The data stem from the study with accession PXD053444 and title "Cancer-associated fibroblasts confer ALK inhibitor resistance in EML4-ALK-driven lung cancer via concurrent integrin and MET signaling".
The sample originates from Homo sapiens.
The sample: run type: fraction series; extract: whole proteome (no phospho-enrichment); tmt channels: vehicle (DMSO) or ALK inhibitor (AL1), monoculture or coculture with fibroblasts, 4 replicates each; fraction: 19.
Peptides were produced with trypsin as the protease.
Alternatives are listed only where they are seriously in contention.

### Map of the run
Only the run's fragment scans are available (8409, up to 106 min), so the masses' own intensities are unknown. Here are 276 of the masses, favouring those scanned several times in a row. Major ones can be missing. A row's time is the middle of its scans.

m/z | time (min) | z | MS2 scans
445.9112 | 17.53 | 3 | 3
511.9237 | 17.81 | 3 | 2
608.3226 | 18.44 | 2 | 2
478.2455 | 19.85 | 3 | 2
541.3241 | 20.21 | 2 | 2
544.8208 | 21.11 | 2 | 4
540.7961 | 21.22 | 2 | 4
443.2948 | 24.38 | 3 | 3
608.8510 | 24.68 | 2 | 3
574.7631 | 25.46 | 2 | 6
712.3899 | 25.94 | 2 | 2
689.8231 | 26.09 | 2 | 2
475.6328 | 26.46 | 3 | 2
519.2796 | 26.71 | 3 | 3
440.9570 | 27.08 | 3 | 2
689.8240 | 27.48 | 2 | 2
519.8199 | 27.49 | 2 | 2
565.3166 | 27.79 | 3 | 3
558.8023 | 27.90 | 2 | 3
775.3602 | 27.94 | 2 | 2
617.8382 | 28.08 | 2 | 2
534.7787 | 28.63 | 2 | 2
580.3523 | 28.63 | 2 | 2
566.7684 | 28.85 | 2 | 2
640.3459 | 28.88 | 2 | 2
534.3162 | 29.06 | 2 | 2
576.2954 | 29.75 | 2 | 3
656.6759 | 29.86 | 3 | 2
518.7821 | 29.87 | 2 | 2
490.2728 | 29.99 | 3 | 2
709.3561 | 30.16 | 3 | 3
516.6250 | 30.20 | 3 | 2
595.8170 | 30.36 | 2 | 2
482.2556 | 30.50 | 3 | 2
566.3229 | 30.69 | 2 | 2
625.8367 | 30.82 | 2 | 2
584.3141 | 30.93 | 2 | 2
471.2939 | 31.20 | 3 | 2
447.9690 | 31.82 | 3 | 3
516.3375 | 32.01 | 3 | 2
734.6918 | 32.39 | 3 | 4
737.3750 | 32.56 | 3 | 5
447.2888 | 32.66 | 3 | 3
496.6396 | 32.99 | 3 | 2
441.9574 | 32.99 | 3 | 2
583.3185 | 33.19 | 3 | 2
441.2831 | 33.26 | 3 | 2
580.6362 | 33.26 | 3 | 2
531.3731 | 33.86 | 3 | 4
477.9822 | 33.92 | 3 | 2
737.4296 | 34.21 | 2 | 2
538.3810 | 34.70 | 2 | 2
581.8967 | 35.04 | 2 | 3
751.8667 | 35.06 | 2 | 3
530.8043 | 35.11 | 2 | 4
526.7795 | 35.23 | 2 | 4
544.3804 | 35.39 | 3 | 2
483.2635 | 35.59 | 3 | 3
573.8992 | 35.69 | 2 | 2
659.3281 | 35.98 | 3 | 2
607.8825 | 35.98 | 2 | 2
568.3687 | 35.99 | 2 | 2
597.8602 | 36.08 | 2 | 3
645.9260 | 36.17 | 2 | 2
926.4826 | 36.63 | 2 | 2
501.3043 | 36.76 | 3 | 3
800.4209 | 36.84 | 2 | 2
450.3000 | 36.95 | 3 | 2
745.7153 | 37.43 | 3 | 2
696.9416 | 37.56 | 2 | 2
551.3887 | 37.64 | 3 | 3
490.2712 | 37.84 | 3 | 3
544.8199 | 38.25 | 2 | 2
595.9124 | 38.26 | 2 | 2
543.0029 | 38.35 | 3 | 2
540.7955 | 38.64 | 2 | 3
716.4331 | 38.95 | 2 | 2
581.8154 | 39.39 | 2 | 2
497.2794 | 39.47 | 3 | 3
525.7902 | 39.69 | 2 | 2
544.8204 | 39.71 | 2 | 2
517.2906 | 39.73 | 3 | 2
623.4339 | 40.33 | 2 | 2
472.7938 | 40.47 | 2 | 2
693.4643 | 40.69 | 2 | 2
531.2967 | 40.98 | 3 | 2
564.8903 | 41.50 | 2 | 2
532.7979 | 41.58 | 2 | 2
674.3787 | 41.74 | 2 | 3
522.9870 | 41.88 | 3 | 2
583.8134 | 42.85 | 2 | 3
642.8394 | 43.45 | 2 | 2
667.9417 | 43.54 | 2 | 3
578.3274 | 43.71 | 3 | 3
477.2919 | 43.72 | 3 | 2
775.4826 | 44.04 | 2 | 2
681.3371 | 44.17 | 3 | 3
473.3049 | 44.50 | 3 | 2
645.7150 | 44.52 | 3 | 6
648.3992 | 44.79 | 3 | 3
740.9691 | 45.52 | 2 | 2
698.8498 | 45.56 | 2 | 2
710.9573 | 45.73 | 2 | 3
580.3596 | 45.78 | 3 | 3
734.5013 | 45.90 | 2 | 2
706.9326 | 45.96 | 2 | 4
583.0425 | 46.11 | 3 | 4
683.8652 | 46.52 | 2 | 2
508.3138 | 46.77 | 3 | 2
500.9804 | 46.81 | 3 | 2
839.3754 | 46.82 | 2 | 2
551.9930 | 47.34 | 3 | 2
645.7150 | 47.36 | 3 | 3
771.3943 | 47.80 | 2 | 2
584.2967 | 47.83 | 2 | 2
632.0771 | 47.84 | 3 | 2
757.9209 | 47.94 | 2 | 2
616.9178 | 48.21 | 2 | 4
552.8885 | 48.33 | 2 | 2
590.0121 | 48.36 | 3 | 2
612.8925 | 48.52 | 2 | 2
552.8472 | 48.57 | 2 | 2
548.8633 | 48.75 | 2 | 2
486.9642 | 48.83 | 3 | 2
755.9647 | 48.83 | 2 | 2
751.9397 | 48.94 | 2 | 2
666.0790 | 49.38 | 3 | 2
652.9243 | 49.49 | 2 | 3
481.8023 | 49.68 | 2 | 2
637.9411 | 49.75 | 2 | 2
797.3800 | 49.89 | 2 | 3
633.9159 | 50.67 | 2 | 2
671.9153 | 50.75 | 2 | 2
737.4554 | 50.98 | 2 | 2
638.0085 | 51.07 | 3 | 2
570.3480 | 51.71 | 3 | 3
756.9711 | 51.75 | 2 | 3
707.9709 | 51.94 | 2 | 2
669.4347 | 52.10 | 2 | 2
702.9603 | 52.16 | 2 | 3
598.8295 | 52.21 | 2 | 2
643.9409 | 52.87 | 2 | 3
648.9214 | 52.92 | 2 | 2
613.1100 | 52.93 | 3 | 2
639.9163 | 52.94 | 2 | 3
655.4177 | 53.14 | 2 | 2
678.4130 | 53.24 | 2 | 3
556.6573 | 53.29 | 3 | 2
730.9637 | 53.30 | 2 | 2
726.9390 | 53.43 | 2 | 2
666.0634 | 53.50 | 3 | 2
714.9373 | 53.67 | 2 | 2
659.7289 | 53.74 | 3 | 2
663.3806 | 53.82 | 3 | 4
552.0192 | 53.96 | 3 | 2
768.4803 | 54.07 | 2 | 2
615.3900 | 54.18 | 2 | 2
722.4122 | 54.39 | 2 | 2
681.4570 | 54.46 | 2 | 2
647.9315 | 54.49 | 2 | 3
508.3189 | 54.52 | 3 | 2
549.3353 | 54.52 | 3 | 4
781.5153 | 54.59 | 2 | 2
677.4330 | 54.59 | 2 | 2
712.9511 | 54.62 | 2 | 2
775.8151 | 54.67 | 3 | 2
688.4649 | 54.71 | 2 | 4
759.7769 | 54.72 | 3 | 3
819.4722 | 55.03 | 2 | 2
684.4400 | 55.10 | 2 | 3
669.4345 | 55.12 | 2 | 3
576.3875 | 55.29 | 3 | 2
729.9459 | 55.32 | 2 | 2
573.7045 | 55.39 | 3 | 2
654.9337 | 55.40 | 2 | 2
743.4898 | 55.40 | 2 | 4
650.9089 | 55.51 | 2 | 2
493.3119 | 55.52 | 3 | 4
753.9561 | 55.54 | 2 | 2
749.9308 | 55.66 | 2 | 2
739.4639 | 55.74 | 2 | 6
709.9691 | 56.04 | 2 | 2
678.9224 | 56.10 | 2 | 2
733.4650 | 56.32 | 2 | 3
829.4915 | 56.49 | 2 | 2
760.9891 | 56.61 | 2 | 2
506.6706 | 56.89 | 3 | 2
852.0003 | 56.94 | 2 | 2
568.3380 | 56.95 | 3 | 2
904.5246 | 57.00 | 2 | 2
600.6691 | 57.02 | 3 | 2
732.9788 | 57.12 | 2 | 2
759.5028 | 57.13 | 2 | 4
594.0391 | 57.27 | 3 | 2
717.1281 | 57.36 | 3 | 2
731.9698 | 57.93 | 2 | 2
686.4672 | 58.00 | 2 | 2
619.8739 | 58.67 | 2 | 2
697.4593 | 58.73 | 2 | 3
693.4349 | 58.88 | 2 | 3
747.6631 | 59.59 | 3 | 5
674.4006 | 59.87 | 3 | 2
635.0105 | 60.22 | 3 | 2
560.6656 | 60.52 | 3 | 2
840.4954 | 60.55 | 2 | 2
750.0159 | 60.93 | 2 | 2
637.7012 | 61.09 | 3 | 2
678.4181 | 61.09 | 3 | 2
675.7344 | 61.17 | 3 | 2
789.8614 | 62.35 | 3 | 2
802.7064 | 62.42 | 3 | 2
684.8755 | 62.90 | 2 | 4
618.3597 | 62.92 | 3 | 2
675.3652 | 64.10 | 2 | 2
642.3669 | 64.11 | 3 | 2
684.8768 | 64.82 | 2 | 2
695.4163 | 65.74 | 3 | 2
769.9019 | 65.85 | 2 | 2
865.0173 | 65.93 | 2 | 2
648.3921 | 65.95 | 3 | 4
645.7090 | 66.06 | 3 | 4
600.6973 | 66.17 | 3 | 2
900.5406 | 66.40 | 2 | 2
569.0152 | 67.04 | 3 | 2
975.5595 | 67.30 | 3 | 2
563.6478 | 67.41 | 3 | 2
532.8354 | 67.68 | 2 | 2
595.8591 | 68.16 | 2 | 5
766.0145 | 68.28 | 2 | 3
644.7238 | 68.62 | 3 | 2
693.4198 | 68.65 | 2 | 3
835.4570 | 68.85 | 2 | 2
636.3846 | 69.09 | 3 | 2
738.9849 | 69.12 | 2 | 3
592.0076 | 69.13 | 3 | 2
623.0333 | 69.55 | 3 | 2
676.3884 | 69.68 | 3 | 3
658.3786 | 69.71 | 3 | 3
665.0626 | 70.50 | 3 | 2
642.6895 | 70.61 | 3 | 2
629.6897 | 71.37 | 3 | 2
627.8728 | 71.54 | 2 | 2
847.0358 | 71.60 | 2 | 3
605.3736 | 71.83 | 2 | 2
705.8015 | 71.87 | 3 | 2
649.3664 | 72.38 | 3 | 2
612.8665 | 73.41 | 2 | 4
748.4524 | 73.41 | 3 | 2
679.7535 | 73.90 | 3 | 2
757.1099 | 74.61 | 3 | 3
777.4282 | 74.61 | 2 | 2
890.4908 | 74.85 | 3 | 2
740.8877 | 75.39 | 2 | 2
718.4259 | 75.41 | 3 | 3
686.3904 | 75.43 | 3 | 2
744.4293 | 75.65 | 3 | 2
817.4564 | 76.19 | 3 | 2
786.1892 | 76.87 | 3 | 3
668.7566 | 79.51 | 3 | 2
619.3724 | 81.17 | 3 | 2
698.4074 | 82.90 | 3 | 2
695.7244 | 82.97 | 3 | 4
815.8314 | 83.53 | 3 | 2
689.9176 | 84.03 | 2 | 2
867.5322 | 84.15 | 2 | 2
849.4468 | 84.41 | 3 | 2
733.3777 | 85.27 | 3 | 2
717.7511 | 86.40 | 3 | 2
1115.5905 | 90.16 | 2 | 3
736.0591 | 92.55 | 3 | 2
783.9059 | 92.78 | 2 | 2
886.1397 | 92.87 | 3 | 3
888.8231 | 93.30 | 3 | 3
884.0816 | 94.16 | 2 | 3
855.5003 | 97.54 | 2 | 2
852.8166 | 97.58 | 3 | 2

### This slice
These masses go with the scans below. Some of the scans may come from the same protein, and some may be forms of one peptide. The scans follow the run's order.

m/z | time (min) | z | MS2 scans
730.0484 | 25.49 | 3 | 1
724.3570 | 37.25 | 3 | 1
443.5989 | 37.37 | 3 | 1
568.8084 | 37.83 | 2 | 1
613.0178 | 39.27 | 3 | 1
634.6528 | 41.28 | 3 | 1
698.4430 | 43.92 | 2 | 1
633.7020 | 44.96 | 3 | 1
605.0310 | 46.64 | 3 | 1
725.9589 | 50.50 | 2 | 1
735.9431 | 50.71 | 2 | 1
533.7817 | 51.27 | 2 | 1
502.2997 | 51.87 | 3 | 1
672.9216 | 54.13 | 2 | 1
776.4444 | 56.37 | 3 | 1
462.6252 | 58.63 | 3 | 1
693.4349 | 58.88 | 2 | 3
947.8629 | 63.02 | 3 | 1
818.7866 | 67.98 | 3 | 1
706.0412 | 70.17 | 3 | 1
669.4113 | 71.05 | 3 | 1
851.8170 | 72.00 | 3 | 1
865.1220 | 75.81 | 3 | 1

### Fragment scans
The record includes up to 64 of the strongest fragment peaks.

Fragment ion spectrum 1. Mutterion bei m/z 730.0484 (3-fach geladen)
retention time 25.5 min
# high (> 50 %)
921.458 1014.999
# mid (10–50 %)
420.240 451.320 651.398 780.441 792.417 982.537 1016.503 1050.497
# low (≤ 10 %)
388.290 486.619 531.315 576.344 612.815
Candidates:
1. (+304.21)-DRSEEERTTEAEK(+304.21) | 0.99
Peaks accounted for: 451.32 y1+; 651.40 y3+; 780.44 y4+; 982.54 y6+; 420.24 b1+; 576.34 b2+; 792.42 b4+; 921.46 b5+; 1050.50 b6+

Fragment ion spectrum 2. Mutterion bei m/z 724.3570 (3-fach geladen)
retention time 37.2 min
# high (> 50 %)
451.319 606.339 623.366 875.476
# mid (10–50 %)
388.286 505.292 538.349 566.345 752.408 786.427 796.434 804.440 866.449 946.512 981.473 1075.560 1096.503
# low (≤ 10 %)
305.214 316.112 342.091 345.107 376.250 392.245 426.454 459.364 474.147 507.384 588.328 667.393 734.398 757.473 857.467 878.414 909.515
Candidates:
1. (+304.21)-AETPTAAEDDNEGDK(+304.21) | 0.99
Peaks accounted for: 451.32 y1+; 566.35 y2+; 623.37 y3+; 752.41 y4+; 866.45 y5+; 981.47 y6+; 1096.50 y7+; 376.25 b1+; 505.29 b2+; 606.34 b3+; 804.44 b5+; 875.48 b6+; 946.51 b7+; 1075.56 b8+; 734.40 y4-H2O+; 588.33 b3-H2O+; 786.43 b5-H2O+; 857.47 b6-H2O+; 316.11 internal AED; 474.15 internal EDDN; 305.21 cleaved tag
Likely also present: (+304.21)-SENENQEQIEESK(+304.21) (3+, m/z 724.70): 538.35 y2+; 667.39 y3+; 796.43 y4+; 878.41 b5+; 909.52 y5+

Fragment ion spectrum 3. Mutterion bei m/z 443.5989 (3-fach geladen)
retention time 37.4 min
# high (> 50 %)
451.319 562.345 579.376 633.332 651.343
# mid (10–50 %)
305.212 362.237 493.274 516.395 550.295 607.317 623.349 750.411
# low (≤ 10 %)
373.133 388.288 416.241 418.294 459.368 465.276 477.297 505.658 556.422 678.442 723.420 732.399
Candidates:
1. (+304.21)-GMGTVQK(+304.21) | 0.99
Peaks accounted for: 451.32 y1+; 579.38 y2+; 678.44 y3+; 362.24 b1+; 493.27 b2+; 550.30 b3+; 651.34 b4+; 750.41 b5+; 562.35 y2-NH3+; 633.33 b4-H2O+; 732.40 b5-H2O+; 465.28 a2+; 623.35 a4+; 305.21 cleaved tag

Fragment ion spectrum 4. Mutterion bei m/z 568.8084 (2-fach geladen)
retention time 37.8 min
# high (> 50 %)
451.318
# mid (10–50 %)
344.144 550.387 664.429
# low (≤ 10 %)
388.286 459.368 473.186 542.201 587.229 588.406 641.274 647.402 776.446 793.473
Candidates:
1. DDLENVK(+304.21) | 0.98
Peaks accounted for: 451.32 y1+; 550.39 y2+; 664.43 y3+; 793.47 y4+; 344.14 b3+; 473.19 b4+; 587.23 b5+; 647.40 y3-NH3+; 776.45 y4-NH3+

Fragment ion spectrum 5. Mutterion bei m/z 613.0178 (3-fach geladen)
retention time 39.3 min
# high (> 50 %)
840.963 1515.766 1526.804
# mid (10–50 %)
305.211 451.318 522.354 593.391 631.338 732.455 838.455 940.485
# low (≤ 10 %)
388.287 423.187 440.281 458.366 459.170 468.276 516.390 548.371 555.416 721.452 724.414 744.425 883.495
Candidates:
1. (+304.21)-YYLRESQAAK(+304.21) | 0.99
Peaks accounted for: 451.32 y1+; 522.35 y2+; 593.39 y3+; 721.45 y4+; 468.28 b1+; 631.34 b2+; 744.43 b3+; 883.50 b4-NH3+; 440.28 a1+; 305.21 cleaved tag

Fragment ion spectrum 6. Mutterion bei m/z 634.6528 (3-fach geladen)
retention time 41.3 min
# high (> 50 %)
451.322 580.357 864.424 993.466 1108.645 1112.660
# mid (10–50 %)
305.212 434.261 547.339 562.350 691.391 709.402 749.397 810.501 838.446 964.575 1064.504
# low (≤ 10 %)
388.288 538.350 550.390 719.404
Candidates:
1. (+304.21)-EISDDEAEEEK(+304.21) | 0.99
Peaks accounted for: 451.32 y1+; 580.36 y2+; 709.40 y3+; 838.45 y4+; 547.34 b2+; 749.40 b4+; 864.42 b5+; 993.47 b6+; 1064.50 b7+; 562.35 y2-H2O+; 691.39 y3-H2O+; 305.21 cleaved tag

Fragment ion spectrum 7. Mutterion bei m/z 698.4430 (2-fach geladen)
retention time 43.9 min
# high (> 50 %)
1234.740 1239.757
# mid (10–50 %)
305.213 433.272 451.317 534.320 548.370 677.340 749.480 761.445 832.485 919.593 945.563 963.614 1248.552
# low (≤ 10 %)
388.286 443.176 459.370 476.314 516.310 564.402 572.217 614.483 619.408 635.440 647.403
Candidates:
1. (+304.21)-QTLNAIK(+304.21) | 0.99
Peaks accounted for: 451.32 y1+; 564.40 y2+; 635.44 y3+; 749.48 y4+; 963.61 y6+; 433.27 b1+; 534.32 b2+; 647.40 b3+; 761.45 b4+; 832.49 b5+; 945.56 b6+; 516.31 b2-H2O+; 619.41 a3+; 305.21 cleaved tag

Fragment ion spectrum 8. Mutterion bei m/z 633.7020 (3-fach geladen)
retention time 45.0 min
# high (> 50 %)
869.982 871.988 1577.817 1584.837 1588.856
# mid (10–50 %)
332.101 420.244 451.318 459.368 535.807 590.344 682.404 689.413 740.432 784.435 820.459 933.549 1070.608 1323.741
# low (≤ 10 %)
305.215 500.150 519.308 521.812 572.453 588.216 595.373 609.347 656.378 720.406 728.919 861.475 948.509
Candidates:
1. (+304.21)-DVAVMQLRSGSK(+304.21) | 0.99
Peaks accounted for: 451.32 y1+; 595.37 y3+; 682.40 y4+; 740.43 y11++; 420.24 b1+; 519.31 b2+; 590.34 b3+; 689.41 b4+; 820.46 b5+; 948.51 b6+; 609.35 b8++; 305.22 cleaved tag

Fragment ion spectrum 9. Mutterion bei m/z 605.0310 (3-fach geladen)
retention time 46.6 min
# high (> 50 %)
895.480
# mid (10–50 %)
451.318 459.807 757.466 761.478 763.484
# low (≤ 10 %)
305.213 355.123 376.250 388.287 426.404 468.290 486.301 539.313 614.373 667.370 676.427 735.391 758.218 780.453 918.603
Candidates:
1. (+304.21)-AYQIDPTLRK(+304.21) | 0.99
Peaks accounted for: 451.32 y1+; 918.60 y5+; 459.81 y5++; 376.25 b1+; 539.31 b2+; 667.37 b3+; 780.45 b4+; 895.48 b5+; 468.29 internal PTLR; 305.21 cleaved tag

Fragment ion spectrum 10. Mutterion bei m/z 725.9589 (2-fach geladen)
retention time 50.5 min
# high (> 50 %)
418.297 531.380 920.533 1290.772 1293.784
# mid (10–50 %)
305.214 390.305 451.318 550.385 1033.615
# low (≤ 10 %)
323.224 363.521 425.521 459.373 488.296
Candidates:
1. (+304.21)-IIPGSEVK(+304.21) | 0.70
2. something unlisted | 0.30
Peaks accounted for: 451.32 y1+; 550.39 y2+; 920.53 y6+; 1033.62 y7+; 418.30 b1+; 531.38 b2+; 390.31 a1+; 305.21 cleaved tag

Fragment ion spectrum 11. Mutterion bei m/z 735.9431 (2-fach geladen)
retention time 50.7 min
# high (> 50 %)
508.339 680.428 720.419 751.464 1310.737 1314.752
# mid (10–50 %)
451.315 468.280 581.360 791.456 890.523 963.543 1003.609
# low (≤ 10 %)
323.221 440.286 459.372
Candidates:
1. (+304.21)-YLVAPDGK(+304.21) | 0.99
Peaks accounted for: 451.32 y1+; 508.34 y2+; 720.42 y4+; 791.46 y5+; 890.52 y6+; 1003.61 y7+; 468.28 b1+; 581.36 b2+; 680.43 b3+; 751.46 b4+; 963.54 b6+; 440.29 a1+

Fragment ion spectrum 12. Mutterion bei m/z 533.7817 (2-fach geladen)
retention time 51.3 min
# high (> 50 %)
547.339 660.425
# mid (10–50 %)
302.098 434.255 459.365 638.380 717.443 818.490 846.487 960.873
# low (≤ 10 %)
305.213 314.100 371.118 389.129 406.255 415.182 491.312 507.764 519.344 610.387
Candidates:
1. (+304.21)-EILGEDS | 0.95
Peaks accounted for: 434.26 b1+; 547.34 b2+; 660.43 b3+; 717.44 b4+; 846.49 b5+; 389.13 y4-H2O+; 519.34 a2+; 818.49 a5+; 302.10 internal GED; 415.18 internal LGED; 305.21 cleaved tag

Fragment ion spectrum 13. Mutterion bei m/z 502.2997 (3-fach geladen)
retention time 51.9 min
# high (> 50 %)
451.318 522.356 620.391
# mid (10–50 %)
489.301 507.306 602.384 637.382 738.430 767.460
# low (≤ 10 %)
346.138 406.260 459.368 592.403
Candidates:
1. (+304.21)-TTIFTDAK(+304.21) | 0.99
Peaks accounted for: 451.32 y1+; 522.36 y2+; 637.38 y3+; 738.43 y4+; 406.26 b1+; 507.31 b2+; 620.39 b3+; 767.46 b4+; 489.30 b2-H2O+; 602.38 b3-H2O+; 592.40 a3+

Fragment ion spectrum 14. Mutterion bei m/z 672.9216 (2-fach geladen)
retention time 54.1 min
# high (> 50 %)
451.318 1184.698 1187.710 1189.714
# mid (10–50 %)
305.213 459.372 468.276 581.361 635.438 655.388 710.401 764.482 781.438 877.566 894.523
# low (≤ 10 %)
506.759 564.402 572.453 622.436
Candidates: no peptide assigned

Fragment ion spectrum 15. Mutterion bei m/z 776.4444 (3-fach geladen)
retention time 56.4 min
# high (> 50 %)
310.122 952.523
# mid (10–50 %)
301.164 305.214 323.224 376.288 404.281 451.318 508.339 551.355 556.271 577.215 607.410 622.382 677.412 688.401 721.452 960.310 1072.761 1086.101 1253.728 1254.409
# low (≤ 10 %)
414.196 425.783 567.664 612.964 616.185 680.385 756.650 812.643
Candidates:
1. (+304.21)-VFAVGVRNIDSEEVGK(+304.21) | 0.99
Peaks accounted for: 451.32 y1+; 508.34 y2+; 607.41 y3+; 952.52 y6+; 404.28 b1+; 622.38 b3+; 721.45 b4+; 688.40 b10++; 376.29 a1+; 305.21 cleaved tag

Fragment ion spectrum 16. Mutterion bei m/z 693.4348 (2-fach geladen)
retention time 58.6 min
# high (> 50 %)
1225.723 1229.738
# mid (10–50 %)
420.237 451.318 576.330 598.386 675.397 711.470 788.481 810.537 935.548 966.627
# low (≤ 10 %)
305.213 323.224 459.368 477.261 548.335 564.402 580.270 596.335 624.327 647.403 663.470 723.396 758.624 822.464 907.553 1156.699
Candidates:
1. (+304.21)-DGVVLFK(+304.21) | 0.99
Peaks accounted for: 451.32 y1+; 598.39 y2+; 711.47 y3+; 810.54 y4+; 966.63 y6+; 420.24 b1+; 477.26 b2+; 576.33 b3+; 675.40 b4+; 788.48 b5+; 935.55 b6+; 548.34 a3+; 647.40 a4+; 907.55 a6+; 305.21 cleaved tag

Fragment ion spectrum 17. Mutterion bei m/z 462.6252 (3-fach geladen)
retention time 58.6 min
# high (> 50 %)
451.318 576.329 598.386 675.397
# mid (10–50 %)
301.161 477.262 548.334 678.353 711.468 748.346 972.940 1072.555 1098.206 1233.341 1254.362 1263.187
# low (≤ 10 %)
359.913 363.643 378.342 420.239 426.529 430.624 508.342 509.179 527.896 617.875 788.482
Same neutral mass as scan 16, in a different charge state and at about the same time. Recurring here: scan 16's b1+, b2+, b3+, b4+, b5+, y1+, y2+ and y3+.
Candidates:
1. (+304.21)-DGVVLFK(+304.21) | 0.99
Peaks accounted for: 451.32 y1+; 598.39 y2+; 711.47 y3+; 420.24 b1+; 477.26 b2+; 576.33 b3+; 675.40 b4+; 788.48 b5+; 548.33 a3+

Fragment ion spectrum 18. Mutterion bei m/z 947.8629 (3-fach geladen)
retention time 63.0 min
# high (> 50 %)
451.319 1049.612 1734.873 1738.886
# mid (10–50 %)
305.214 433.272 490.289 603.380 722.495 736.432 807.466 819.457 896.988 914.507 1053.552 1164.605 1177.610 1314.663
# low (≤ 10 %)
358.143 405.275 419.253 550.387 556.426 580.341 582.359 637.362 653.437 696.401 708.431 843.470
Candidates:
1. (+304.21)-QFGVAPFTIARNADQEELVK(+304.21) | 0.90
Peaks accounted for: 451.32 y1+; 550.39 y2+; 1049.61 y6+; 433.27 b1+; 580.34 b2+; 637.36 b3+; 736.43 b4+; 807.47 b5+; 896.99 b14++; 405.28 a1+; 708.43 a4+; 305.21 cleaved tag
Likely also present: (+304.21)-NALESYAFNMK(+304.21) (2+, m/z 948.51): 582.36 y2+; 603.38 b3+; 696.40 y3+; 819.46 b5+; 843.47 y4+; 914.51 y5+; 1053.55 b7+; 1164.61 y7+; 1314.66 b9+

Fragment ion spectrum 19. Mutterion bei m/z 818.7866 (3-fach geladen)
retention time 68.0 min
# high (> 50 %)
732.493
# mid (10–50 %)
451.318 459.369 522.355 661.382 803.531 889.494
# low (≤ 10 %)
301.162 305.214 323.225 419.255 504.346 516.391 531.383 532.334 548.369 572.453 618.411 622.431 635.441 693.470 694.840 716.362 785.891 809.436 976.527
Candidates: no peptide assigned

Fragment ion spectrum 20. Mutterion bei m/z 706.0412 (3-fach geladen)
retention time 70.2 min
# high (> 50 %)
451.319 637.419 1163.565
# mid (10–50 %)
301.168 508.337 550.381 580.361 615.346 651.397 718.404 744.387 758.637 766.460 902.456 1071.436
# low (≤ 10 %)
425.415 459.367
Candidates:
1. (+304.21)-FYEGTFNWESVK(+304.21) at M+1 | 0.99
Peaks accounted for: 451.32 y1+; 550.38 y2+; 637.42 y3+; 766.46 y4+; 615.35 b2+; 744.39 b3+; 902.46 b5+; 1163.57 b7+

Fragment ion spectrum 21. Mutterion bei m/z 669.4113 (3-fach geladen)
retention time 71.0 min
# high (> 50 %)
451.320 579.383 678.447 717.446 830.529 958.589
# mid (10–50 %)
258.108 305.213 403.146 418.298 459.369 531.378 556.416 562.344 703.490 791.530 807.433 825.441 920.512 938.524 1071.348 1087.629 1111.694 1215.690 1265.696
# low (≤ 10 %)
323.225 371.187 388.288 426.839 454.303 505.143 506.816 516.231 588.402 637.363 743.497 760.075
Candidates:
1. (+304.21)-LLGELQEQIVQK(+304.21) | 0.99
Peaks accounted for: 451.32 y1+; 579.38 y2+; 678.45 y3+; 791.53 y4+; 418.30 b1+; 531.38 b2+; 588.40 b3+; 717.45 b4+; 830.53 b5+; 958.59 b6+; 1087.63 b7+; 1215.69 b8+; 258.11 internal QE; 305.21 cleaved tag

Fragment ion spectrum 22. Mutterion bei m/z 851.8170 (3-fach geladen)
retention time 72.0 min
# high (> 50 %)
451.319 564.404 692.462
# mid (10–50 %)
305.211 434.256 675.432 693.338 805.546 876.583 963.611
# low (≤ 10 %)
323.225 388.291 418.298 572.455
Candidates:
1. (+304.21)-ESGDREALQLWSALQLK(+304.21) at M+1 | 0.99
Peaks accounted for: 451.32 y1+; 564.40 y2+; 692.46 y3+; 805.55 y4+; 876.58 y5+; 963.61 y6+; 434.26 b1+; 693.34 b4+; 675.43 y3-NH3+

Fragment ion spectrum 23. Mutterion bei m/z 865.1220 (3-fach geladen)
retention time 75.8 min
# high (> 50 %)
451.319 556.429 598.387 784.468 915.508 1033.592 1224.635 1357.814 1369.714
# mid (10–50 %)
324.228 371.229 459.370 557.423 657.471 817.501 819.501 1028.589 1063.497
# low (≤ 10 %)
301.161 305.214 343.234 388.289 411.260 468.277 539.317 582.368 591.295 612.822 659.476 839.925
Candidates:
1. (+304.21)-MREFGIADPDEIMWFK(+304.21) | 0.90
Peaks accounted for: 451.32 y1+; 598.39 y2+; 784.47 y3+; 915.51 y4+; 1028.59 y5+; 1369.71 y8+; 1224.64 b8+; 612.82 b8++; 839.93 b12++; 1063.50 b15-NH3++; 305.21 cleaved tag

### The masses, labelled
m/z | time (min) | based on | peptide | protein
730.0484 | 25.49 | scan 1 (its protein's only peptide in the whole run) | (+304.21)-DRSEEERTTEAEK(+304.21) | MSN (rests on one peptide)
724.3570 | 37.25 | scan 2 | (+304.21)-AETPTAAEDDNEGDK(+304.21) | EIF5B
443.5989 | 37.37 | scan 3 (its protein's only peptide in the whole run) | (+304.21)-GMGTVQK(+304.21) | RPL21 (rests on one peptide)
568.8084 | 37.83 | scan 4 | DDLENVK(+304.21) | ITGB1
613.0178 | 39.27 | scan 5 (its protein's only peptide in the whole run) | (+304.21)-YYLRESQAAK(+304.21) | SNX6 (rests on one peptide)
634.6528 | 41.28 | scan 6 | (+304.21)-EISDDEAEEEK(+304.21) | HSP90AB1 (or a close relative)
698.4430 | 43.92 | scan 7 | (+304.21)-QTLNAIK(+304.21) | EIF5B
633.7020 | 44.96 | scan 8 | (+304.21)-DVAVMQLRSGSK(+304.21) | COPA
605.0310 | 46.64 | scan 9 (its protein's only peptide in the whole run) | (+304.21)-AYQIDPTLRK(+304.21) | ASCC3 (rests on one peptide)
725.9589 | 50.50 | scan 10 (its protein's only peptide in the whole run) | (+304.21)-IIPGSEVK(+304.21) (uncertain) | ITSN2, if the peptide is right (rests on one peptide)
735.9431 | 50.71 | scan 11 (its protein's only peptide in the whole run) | (+304.21)-YLVAPDGK(+304.21) | GPX7 (rests on one peptide)
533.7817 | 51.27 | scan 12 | (+304.21)-EILGEDS | MAP2K3
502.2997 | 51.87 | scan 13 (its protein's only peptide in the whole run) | (+304.21)-TTIFTDAK(+304.21) | ELOB (rests on one peptide)
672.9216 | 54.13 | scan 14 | unlabelled | -
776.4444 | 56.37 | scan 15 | (+304.21)-VFAVGVRNIDSEEVGK(+304.21) | COL6A3
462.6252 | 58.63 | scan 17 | (+304.21)-DGVVLFK(+304.21) | P4HB
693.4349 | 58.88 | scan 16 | (+304.21)-DGVVLFK(+304.21) | P4HB
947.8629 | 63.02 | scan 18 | (+304.21)-QFGVAPFTIARNADQEELVK(+304.21) | COL6A3
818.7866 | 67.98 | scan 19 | unlabelled | -
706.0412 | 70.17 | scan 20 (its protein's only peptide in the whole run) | (+304.21)-FYEGTFNWESVK(+304.21) at M+1 | ARHGAP18 (rests on one peptide)
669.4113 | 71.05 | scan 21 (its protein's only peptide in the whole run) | (+304.21)-LLGELQEQIVQK(+304.21) | AKAP9 (rests on one peptide)
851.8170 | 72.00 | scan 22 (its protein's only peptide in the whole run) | (+304.21)-ESGDREALQLWSALQLK(+304.21) at M+1 | FN3KRP (rests on one peptide)
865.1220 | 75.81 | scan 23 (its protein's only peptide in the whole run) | (+304.21)-MREFGIADPDEIMWFK(+304.21) | ACOX1 (rests on one peptide)

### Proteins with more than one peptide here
- Scans 2 and 7: 2 peptides of Eukaryotic translation initiation factor 5B (EIF5B, O60841). These scans cover residues 299-313 and 969-975 of its 1220 residues.
- Scans 15 and 18: 2 peptides of Collagen alpha-3(VI) chain (COL6A3, P12111). These scans cover residues 1361-1380 and 1773-1788 of its 3177 residues.